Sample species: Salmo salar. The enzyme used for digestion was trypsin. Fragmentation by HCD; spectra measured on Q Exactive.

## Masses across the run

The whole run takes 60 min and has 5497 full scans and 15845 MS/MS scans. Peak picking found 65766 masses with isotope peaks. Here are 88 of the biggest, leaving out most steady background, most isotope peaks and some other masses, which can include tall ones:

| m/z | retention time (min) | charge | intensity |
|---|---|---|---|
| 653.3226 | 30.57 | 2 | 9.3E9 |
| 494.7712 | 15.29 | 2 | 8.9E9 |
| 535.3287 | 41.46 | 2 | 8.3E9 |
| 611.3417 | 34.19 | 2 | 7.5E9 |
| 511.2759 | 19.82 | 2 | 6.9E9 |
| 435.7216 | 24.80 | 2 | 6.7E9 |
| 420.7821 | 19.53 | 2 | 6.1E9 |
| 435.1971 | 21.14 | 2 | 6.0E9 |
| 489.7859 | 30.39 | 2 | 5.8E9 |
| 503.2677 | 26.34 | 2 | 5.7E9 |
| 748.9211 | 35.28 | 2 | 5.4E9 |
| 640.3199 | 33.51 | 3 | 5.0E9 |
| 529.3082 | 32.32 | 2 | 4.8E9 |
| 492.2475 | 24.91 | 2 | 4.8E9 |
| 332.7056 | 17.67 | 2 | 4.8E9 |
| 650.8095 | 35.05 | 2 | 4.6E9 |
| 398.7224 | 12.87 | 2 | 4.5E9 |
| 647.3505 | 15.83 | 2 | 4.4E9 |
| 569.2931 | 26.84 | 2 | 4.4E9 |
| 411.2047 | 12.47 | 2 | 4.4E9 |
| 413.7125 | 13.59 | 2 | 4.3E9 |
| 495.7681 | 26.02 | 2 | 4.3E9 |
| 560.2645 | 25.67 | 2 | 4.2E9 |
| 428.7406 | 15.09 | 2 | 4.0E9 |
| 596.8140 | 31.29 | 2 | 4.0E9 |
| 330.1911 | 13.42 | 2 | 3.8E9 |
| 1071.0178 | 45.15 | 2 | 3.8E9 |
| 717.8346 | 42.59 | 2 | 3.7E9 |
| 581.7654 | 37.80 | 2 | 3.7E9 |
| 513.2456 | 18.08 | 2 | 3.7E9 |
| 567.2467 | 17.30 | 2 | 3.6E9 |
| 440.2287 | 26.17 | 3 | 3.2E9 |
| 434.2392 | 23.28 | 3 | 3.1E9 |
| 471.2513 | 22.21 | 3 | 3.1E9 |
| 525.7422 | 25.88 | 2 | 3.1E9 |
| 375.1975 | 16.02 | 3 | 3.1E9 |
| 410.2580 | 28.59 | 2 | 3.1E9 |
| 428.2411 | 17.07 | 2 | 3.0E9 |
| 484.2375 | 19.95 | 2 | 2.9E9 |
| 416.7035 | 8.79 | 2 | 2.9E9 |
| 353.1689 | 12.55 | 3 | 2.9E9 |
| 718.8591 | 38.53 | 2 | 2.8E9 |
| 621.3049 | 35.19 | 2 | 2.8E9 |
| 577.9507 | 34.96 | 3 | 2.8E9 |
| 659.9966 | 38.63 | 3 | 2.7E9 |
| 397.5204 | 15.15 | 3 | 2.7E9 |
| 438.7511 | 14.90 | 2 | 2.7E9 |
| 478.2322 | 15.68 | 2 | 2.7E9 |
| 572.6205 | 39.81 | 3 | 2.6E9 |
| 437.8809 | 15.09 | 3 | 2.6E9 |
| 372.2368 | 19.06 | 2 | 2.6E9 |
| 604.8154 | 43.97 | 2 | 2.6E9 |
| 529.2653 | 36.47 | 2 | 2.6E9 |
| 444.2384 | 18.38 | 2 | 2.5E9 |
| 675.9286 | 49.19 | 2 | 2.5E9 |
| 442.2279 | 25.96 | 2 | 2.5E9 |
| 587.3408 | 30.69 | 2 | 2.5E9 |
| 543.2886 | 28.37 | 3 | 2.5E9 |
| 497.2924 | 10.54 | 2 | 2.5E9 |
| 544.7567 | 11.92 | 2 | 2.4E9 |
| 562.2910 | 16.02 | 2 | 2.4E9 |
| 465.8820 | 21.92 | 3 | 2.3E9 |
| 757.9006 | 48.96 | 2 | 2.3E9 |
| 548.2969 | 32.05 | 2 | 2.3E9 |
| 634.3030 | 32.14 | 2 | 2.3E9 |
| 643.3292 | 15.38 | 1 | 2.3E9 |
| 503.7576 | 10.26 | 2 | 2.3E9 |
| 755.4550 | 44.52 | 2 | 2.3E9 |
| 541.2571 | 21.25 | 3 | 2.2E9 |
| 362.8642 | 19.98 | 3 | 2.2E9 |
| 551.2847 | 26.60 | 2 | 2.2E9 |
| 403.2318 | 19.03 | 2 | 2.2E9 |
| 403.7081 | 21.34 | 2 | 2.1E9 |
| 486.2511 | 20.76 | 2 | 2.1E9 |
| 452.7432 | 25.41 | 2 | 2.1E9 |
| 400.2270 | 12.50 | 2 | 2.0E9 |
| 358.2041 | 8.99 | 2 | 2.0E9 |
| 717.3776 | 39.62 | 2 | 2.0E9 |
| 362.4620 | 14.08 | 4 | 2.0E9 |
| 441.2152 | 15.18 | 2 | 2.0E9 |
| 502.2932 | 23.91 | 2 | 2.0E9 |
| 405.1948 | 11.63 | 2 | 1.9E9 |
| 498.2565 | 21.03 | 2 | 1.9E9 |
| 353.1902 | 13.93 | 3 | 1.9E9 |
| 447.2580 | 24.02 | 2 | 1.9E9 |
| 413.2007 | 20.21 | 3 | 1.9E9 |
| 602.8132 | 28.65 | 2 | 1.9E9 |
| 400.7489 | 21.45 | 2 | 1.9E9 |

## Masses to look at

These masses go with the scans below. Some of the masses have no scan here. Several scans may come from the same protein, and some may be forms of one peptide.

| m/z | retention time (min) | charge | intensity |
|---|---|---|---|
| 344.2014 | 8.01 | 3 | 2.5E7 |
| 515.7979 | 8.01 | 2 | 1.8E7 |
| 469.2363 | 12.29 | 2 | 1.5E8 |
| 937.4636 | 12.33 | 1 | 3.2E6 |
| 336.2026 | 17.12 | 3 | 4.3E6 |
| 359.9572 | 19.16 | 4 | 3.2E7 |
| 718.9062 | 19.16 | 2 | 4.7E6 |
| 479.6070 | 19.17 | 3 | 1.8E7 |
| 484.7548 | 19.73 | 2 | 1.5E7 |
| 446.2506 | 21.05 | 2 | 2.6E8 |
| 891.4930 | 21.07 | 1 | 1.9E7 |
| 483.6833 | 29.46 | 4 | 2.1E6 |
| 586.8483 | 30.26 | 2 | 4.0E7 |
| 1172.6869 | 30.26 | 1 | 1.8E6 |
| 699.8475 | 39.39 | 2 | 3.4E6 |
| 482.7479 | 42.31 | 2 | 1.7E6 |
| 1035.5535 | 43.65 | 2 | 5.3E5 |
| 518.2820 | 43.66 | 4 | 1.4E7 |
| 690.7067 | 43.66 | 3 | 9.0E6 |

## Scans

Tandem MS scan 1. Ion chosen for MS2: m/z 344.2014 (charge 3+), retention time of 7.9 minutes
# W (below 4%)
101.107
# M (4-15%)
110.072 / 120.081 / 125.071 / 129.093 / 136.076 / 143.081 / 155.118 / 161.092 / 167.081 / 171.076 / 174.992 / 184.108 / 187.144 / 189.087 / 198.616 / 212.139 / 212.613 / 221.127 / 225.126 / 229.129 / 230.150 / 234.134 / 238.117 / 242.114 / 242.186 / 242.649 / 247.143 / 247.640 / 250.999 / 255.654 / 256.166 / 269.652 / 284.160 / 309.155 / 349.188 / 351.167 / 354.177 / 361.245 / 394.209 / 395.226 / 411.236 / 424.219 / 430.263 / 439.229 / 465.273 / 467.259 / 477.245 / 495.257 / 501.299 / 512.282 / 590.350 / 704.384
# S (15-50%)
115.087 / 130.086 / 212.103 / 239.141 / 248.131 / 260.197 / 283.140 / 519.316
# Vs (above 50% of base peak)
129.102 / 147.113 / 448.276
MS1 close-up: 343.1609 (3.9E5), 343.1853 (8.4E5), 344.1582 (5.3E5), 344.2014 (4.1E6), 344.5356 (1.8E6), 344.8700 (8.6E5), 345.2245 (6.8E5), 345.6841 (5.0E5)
Top candidate: TKPNAASTLK
Conf.: almost certain, 99%
Protein: Apolipoprotein B-100 isoform X1 (apobb.1, A0A1S3M8X5)
Fragment annotation: 101.11: imm(K), 115.09: internal AA-CO, 129.10: y1-H2O, 130.09: y1-NH3, 143.08: internal AA, 147.11: y1, 161.09: internal ST-CO, 171.08: internal ST-H2O, 184.11: internal PN-CO, 189.09: internal ST, 212.10: internal PN, 212.14: b2-H2O, 212.61: b4-NH3(2+), 221.13: b4(2+), 230.15: b2, 242.19: y2-H2O, 247.64: b5-H2O(2+), 248.13: b5-NH3(2+), 260.20: y2, 283.14: internal PNA, 354.18: internal PNAA, 361.25: y3, 411.24: internal KPNA, 424.22: b4-NH3, 430.26: y4-H2O, 448.28: y4, 465.27: y9(2+), 495.26: b5-NH3, 501.30: y5-H2O, 512.28: b5, 519.32: y5, 590.35: y6

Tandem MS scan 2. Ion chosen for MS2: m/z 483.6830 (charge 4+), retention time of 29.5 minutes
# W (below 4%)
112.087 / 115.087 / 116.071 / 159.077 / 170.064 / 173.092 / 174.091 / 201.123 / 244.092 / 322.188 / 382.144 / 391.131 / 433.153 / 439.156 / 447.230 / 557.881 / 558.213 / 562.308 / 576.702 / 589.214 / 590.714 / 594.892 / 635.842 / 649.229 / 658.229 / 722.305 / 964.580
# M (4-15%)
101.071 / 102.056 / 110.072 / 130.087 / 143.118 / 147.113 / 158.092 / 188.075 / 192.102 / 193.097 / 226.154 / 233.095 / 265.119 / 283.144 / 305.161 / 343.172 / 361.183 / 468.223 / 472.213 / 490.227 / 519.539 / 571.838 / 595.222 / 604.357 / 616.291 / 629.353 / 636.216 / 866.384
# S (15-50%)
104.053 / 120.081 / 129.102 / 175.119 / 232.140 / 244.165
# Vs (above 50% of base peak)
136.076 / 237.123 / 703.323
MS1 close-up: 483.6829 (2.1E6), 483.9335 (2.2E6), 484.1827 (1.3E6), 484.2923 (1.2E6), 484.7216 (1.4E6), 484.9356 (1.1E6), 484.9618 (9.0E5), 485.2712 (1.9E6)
Top candidate: MEDAGIYYC[Carbamidomethyl]ETAEEGR and a calcium ion in place of two protons (+37.947 Da), position not fixed by the fragments
Conf.: about even, 40%
Protein: a variant or close relative of Plasma protease C1 inhibitor (LOC106602690, A0A1S3RGH0), if the peptide is right
Fragment annotation: 102.06: imm(E), 104.05: imm(M), 112.09: imm(R-NH3), 136.08: imm(Y), 158.09: y1-NH3, 175.12: y1, 232.14: y2, 233.10: a2, 244.09: internal DAG, 343.17: y3-H2O, 361.18: y3, 472.21: y4-H2O, 490.23: y4, 576.70: y9(2+), 649.23: y10-H2O(2+), 658.23: y10(2+)

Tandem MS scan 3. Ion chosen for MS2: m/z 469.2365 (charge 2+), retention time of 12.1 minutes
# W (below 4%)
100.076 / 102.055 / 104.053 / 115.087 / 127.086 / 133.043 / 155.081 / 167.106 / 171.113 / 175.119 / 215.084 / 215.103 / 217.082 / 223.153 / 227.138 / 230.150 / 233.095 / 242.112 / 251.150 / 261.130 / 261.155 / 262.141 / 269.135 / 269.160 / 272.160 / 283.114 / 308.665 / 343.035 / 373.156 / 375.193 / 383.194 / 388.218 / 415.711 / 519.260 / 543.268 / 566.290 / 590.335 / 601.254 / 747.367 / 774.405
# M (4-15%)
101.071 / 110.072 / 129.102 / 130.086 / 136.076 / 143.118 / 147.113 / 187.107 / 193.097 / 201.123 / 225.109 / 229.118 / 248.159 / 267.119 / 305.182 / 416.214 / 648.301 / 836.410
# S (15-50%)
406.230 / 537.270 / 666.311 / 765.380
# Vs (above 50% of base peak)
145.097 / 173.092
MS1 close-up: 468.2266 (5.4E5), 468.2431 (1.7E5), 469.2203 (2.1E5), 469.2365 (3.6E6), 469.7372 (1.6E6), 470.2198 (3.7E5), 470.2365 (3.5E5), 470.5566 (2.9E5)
Top candidate: TAVEMTGTK
Conf.: almost certain, 99%
Protein: Apolipoprotein B-100 isoform X1 (apobb.1, A0A1S3M8X5)
Fragment annotation: 102.06: imm(E), 104.05: imm(M), 129.10: y1-H2O, 130.09: y1-NH3, 143.12: internal AV-CO, 145.10: a2, 147.11: y1, 155.08: b2-H2O, 171.11: internal AV, 173.09: b2, 201.12: internal VE-CO, 215.08: internal MT-H2O, 229.12: internal VE, 230.15: y2-H2O, 233.10: internal MT, 248.16: y2, 272.16: b3, 305.18: y3, 383.19: y7(2+), 388.22: y4-H2O, 406.23: y4, 519.26: y5-H2O, 537.27: y5, 648.30: y6-H2O, 666.31: y6, 747.37: y7-H2O, 765.38: y7, 836.41: y8

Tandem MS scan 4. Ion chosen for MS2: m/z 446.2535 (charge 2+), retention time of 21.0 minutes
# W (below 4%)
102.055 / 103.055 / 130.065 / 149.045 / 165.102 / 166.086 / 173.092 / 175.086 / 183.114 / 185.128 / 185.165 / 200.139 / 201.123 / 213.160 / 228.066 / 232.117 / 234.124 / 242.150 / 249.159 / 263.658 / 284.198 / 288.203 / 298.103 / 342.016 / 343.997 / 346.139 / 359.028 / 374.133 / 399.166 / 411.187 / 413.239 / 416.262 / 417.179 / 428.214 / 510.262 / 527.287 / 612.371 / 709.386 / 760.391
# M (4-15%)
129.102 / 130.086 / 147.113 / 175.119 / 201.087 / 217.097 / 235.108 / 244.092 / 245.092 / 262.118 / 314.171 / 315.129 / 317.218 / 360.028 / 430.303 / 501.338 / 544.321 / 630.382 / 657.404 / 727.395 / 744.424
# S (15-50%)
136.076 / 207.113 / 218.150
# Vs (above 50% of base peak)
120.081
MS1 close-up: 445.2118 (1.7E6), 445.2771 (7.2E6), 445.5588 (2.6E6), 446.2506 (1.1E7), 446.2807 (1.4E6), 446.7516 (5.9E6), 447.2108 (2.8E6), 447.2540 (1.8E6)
Top candidate: FNEALVAK
Conf.: highly likely, 90%
Protein: Apolipoprotein B-100 isoform X1 (apobb.1, A0A1S3M8X5)
Fragment annotation: 102.06: imm(E), 120.08: imm(F), 129.10: y1-H2O, 130.09: y1-NH3, 147.11: y1, 173.09: internal EA-CO, 185.13: internal AL, 185.17: internal LV-CO, 200.14: y2-H2O, 201.09: internal EA, 201.12: y2-NH3, 213.16: internal LV, 218.15: y2, 234.12: a2, 244.09: internal NE, 245.09: b2-NH3, 262.12: b2, 284.20: internal ALV, 314.17: internal EAL, 315.13: internal NEA, 317.22: y3, 374.13: b3-NH3, 413.24: internal EALV, 428.21: internal NEAL, 430.30: y4, 501.34: y5, 612.37: y6-H2O, 630.38: y6, 727.40: y7-NH3, 744.42: y7

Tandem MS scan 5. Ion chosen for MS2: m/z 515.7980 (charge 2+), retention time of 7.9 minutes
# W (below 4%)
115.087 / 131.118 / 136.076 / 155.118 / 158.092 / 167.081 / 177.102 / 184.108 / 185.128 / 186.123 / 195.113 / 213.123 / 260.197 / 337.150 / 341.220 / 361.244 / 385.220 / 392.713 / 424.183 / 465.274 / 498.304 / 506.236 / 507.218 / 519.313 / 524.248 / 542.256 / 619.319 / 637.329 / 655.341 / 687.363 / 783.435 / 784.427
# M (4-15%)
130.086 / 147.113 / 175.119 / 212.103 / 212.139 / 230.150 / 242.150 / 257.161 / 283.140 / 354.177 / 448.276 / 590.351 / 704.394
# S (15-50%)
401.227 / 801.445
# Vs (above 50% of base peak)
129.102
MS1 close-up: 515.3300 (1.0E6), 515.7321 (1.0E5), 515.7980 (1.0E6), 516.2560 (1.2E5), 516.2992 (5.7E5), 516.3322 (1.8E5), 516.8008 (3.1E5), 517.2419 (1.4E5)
Same neutral mass as scan 1, at another charge and at about the same time. The peaks in common include scan 1's b2, y1, y2, y3, y4, y5, y6 and y9(2+).
Top candidate: TKPNAASTLK
Conf.: almost certain, 99%
Protein: Apolipoprotein B-100 isoform X1 (apobb.1, A0A1S3M8X5)
Fragment annotation: 129.10: y1-H2O, 130.09: y1-NH3, 147.11: y1, 184.11: internal PN-CO, 212.10: internal PN, 212.14: b2-H2O, 213.12: b2-NH3, 230.15: b2, 260.20: y2, 283.14: internal PNA, 354.18: internal PNAA, 361.24: y3, 392.71: y8-NH3(2+), 401.23: y8(2+), 448.28: y4, 465.27: y9(2+), 519.31: y5, 542.26: internal PNAAST, 590.35: y6, 687.36: y7-NH3, 704.39: y7, 783.44: y8-H2O, 784.43: y8-NH3, 801.45: y8

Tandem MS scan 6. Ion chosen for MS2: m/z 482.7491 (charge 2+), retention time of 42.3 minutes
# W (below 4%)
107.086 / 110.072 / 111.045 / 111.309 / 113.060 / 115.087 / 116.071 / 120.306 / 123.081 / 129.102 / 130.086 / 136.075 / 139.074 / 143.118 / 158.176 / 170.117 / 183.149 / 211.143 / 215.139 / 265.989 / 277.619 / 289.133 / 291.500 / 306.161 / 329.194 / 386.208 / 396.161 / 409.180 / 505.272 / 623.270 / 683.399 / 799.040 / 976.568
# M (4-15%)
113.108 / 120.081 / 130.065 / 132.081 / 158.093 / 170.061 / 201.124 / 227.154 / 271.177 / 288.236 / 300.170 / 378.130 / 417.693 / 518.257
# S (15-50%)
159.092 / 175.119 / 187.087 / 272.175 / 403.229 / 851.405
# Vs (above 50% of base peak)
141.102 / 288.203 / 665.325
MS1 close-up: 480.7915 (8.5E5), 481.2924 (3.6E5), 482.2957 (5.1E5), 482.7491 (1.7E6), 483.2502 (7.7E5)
Top candidate: IWFDDLR
Conf.: almost certain, 99%
Protein: Macrophage receptor MARCO-like isoform X1 (LOC106582060, A0A1S3NXV2)
Fragment annotation: 120.08: imm(F), 158.09: y1-NH3, 159.09: imm(W), 175.12: y1, 271.18: y2-NH3, 272.18: a2, 288.20: y2, 300.17: b2, 378.13: internal FDD, 403.23: y3, 417.69: y6-NH3(2+), 518.26: y4, 665.33: y5, 851.41: y6

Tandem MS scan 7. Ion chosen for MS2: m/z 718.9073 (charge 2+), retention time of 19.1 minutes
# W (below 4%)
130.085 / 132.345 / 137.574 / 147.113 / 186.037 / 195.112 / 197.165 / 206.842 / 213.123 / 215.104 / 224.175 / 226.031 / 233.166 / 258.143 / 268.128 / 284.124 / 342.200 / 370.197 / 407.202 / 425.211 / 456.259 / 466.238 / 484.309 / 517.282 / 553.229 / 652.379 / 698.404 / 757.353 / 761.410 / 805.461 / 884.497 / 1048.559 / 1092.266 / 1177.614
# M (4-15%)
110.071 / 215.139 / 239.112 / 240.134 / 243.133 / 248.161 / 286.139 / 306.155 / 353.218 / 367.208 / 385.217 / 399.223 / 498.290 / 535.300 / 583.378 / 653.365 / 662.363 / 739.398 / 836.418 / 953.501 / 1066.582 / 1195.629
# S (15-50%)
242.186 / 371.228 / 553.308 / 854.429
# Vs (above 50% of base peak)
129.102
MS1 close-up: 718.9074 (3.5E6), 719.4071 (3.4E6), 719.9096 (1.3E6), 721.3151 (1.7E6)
Top candidate: IKELVDSVPAHTK
Conf.: almost certain, 99%
Protein: a variant or close relative of Plasma protease C1 inhibitor (LOC106602690, A0A1S3RGH0)
Fragment annotation: 110.07: imm(H), 129.10: y1-H2O, 130.09: y1-NH3, 147.11: y1, 215.10: internal VD, 215.14: internal EL-CO, 224.18: b2-H2O, 239.11: internal HT, 240.13: internal KE-H2O, 242.19: b2, 243.13: internal EL, 248.16: y2, 258.14: internal KE, 306.16: internal PAH, 342.20: internal ELV, 353.22: b3-H2O, 367.21: y3-H2O, 371.23: b3, 385.22: y3, 407.20: internal PAHT, 456.26: y4, 484.31: b4, 535.30: y5-H2O, 553.31: y5, 583.38: b5, 652.38: y6, 653.37: y12-H2O(2+), 662.36: y12(2+), 698.40: b6, 739.40: y7, 836.42: y8-H2O, 854.43: y8, 884.50: b8, 953.50: y9, 1048.56: y10-H2O, 1066.58: y10, 1177.61: y11-H2O, 1195.63: y11

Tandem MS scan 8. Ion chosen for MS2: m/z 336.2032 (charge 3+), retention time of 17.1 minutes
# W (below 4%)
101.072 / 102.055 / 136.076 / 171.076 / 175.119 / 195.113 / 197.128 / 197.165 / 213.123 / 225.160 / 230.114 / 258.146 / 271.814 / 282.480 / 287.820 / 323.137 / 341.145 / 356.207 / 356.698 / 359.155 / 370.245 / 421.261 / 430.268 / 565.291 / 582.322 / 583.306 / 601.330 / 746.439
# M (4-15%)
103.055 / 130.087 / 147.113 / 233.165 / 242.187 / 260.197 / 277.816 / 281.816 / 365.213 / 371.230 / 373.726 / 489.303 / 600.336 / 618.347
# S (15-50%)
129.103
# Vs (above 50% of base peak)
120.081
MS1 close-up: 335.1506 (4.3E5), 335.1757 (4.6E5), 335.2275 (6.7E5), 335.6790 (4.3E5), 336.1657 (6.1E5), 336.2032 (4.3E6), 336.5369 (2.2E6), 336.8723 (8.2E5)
Top candidate: FLKETQLK
Conf.: almost certain, 99%
Protein: Apolipoprotein B-100 isoform X1 (apobb.1, A0A1S3M8X5)
Fragment annotation: 101.07: imm(Q), 102.06: imm(E), 120.08: imm(F), 129.10: y1-H2O, 130.09: y1-NH3, 147.11: y1, 230.11: internal TQ, 233.17: a2, 242.19: y2-H2O, 258.15: internal KE, 260.20: y2, 341.15: internal ETQ-H2O, 359.16: internal ETQ, 365.21: y6-NH3(2+), 370.25: y3-H2O, 371.23: y3-NH3, 373.73: y6(2+), 421.26: y7-H2O(2+), 430.27: y7(2+), 489.30: y4, 600.34: y5-H2O, 601.33: b5-H2O, 618.35: y5, 746.44: y6

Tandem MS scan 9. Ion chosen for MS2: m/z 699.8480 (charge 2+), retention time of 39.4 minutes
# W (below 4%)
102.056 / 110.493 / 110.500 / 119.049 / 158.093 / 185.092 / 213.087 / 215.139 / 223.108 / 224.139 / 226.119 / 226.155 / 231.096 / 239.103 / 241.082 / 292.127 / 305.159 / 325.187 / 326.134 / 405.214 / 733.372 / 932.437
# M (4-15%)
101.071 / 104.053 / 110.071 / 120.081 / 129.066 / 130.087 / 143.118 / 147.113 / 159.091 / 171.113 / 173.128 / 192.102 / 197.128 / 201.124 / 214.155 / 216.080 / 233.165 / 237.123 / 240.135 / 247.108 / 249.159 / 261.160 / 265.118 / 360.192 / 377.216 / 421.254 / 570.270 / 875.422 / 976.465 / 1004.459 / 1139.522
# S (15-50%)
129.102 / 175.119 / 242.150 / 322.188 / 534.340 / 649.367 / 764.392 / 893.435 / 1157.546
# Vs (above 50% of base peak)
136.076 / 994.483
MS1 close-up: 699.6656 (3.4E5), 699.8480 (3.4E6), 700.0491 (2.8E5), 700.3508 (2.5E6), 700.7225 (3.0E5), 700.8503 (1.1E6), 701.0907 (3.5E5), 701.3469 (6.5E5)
Top candidate: AGLYTEDDLVFR
Conf.: almost certain, 99%
Protein: Apolipoprotein B-100 isoform X1 (apobb.1, A0A1S3M8X5)
Fragment annotation: 101.07: a2, 102.06: imm(E), 120.08: imm(F), 129.07: b2, 136.08: imm(Y), 143.12: internal GL-CO, 158.09: y1-NH3, 171.11: internal GL, 175.12: y1, 213.09: internal TE-H2O, 214.16: a3, 224.14: b3-H2O, 231.10: internal TE, 237.12: internal YT-CO, 242.15: b3, 247.11: internal YT-H2O, 265.12: internal YT, 305.16: y2-NH3, 322.19: y2, 377.22: a4, 405.21: b4, 421.25: y3, 534.34: y4, 570.27: y9-H2O(2+), 649.37: y5, 764.39: y6, 875.42: y7-H2O, 893.44: y7, 976.47: y8-H2O, 994.48: y8, 1157.55: y9

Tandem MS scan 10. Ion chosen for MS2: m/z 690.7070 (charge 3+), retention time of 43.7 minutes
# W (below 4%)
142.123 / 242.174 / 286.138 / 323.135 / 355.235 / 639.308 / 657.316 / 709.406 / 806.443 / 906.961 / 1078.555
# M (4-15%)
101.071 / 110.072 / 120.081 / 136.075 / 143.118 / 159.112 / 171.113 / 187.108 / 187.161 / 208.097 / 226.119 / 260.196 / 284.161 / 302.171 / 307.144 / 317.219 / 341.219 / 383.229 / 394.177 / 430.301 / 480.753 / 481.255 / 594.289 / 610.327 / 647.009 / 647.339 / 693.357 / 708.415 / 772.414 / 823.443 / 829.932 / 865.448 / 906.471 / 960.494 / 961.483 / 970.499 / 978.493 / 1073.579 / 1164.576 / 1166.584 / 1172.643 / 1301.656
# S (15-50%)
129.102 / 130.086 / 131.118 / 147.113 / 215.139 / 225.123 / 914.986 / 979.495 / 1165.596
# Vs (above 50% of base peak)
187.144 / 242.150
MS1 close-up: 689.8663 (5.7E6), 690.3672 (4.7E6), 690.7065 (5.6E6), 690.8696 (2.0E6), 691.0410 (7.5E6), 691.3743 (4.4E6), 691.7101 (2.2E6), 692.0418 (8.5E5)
Top candidate: LQVADNKEVLHDMFLGLK
Conf.: almost certain, 99%
Protein: Apolipoprotein B-100 isoform X1 (apobb.1, A0A1S3M8X5)
Fragment annotation: 101.07: imm(Q), 110.07: imm(H), 120.08: imm(F), 129.10: y1-H2O, 130.09: y1-NH3, 143.12: internal VA-CO, 147.11: y1, 159.11: y3(2+), 171.11: internal VA, 225.12: b2-NH3, 242.15: b2, 260.20: y2, 286.14: internal VAD, 317.22: y3, 341.22: b3, 430.30: y4, 480.75: y8(2+), 481.26: y8(2+) M+1, 610.33: y16(3+), 708.42: y6, 772.41: y13(2+), 823.44: y7, 829.93: y14(2+), 865.45: y15(2+), 906.47: y16-NH3(2+), 914.99: y16(2+), 960.49: y8, 970.50: y17-NH3(2+), 1073.58: y9, 1172.64: y10

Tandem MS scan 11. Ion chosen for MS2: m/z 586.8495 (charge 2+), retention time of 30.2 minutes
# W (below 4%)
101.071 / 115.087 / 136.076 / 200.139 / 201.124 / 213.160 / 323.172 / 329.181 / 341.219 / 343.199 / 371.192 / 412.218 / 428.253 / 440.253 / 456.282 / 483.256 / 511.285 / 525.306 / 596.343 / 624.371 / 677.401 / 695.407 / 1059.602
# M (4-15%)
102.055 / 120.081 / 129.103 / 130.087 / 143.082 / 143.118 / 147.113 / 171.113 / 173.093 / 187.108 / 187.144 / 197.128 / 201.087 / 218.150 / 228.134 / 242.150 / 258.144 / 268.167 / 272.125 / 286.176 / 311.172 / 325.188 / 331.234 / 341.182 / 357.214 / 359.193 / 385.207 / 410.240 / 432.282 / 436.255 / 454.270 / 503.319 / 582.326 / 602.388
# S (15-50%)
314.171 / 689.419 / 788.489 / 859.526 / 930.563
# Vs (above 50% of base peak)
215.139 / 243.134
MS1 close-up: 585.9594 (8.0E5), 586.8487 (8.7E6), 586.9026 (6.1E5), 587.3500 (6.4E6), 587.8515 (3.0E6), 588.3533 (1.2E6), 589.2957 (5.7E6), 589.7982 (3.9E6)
Top candidate: LEAAVSVATIAK
Conf.: almost certain, 99%
Protein: Apolipoprotein B-100 isoform X1 (apobb.1, A0A1S3M8X5)
Fragment annotation: 102.06: imm(E), 115.09: internal AA-CO, 129.10: y1-H2O, 130.09: y1-NH3, 143.08: internal AA, 143.12: internal AV-CO, 147.11: y1, 171.11: internal AV, 173.09: internal AT, 187.11: internal VS, 200.14: y2-H2O, 201.09: internal EA, 201.12: y2-NH3, 215.14: a2, 218.15: y2, 242.15: internal AAV, 243.13: b2, 258.14: internal AVS, 272.13: internal EAA, 286.18: a3, 314.17: b3, 329.18: internal AAVS, 331.23: y3, 357.21: a4, 359.19: internal SVAT, 371.19: internal EAAV, 385.21: b4, 432.28: y4, 503.32: y5, 602.39: y6, 689.42: y7, 788.49: y8, 859.53: y9, 930.56: y10, 1059.60: y11

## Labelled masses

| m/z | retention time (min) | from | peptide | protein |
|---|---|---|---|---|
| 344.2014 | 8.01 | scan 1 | TKPNAASTLK | apobb.1 |
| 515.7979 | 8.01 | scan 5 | TKPNAASTLK | apobb.1 |
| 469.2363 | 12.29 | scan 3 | TAVEMTGTK | apobb.1 |
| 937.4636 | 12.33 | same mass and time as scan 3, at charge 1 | TAVEMTGTK | apobb.1 |
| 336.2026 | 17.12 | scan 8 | FLKETQLK | apobb.1 |
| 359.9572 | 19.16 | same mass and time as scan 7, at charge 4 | IKELVDSVPAHTK | a variant or close relative of Plasma protease C1 inhibitor (A0A1S3RGH0) |
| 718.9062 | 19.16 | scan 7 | IKELVDSVPAHTK | a variant or close relative of Plasma protease C1 inhibitor (A0A1S3RGH0) |
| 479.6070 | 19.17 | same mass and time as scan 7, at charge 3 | IKELVDSVPAHTK | a variant or close relative of Plasma protease C1 inhibitor (A0A1S3RGH0) |
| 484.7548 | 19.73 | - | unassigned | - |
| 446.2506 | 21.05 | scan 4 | FNEALVAK | apobb.1 |
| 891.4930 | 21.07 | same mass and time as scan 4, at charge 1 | FNEALVAK | apobb.1 |
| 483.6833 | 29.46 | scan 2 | MEDAGIYYC[Carbamidomethyl]ETAEEGR and a calcium ion in place of two protons (+37.947 Da), position not fixed by the fragments (only a guess) | a variant or close relative of Plasma protease C1 inhibitor (A0A1S3RGH0), if the peptide is right |
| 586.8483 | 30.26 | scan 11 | LEAAVSVATIAK | apobb.1 |
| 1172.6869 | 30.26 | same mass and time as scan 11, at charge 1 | LEAAVSVATIAK | apobb.1 |
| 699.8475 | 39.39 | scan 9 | AGLYTEDDLVFR | apobb.1 |
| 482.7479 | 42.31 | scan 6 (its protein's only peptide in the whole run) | IWFDDLR | Macrophage receptor MARCO-like isoform X1 (A0A1S3NXV2) (rests on one peptide) |
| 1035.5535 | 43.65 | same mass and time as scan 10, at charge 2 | LQVADNKEVLHDMFLGLK | apobb.1 |
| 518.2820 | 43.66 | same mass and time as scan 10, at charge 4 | LQVADNKEVLHDMFLGLK | apobb.1 |
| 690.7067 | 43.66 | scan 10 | LQVADNKEVLHDMFLGLK | apobb.1 |

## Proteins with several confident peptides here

- Scans 1, 3, 4, 5, 8, 9, 10 and 11: 7 peptides of Apolipoprotein B-100 isoform X1 (apobb.1, A0A1S3M8X5). These scans cover residues 2898-2905, 3043-3054, 3110-3121, 3141-3150, 3315-3323, 3504-3521 and 3583-3590 of its 3630 residues.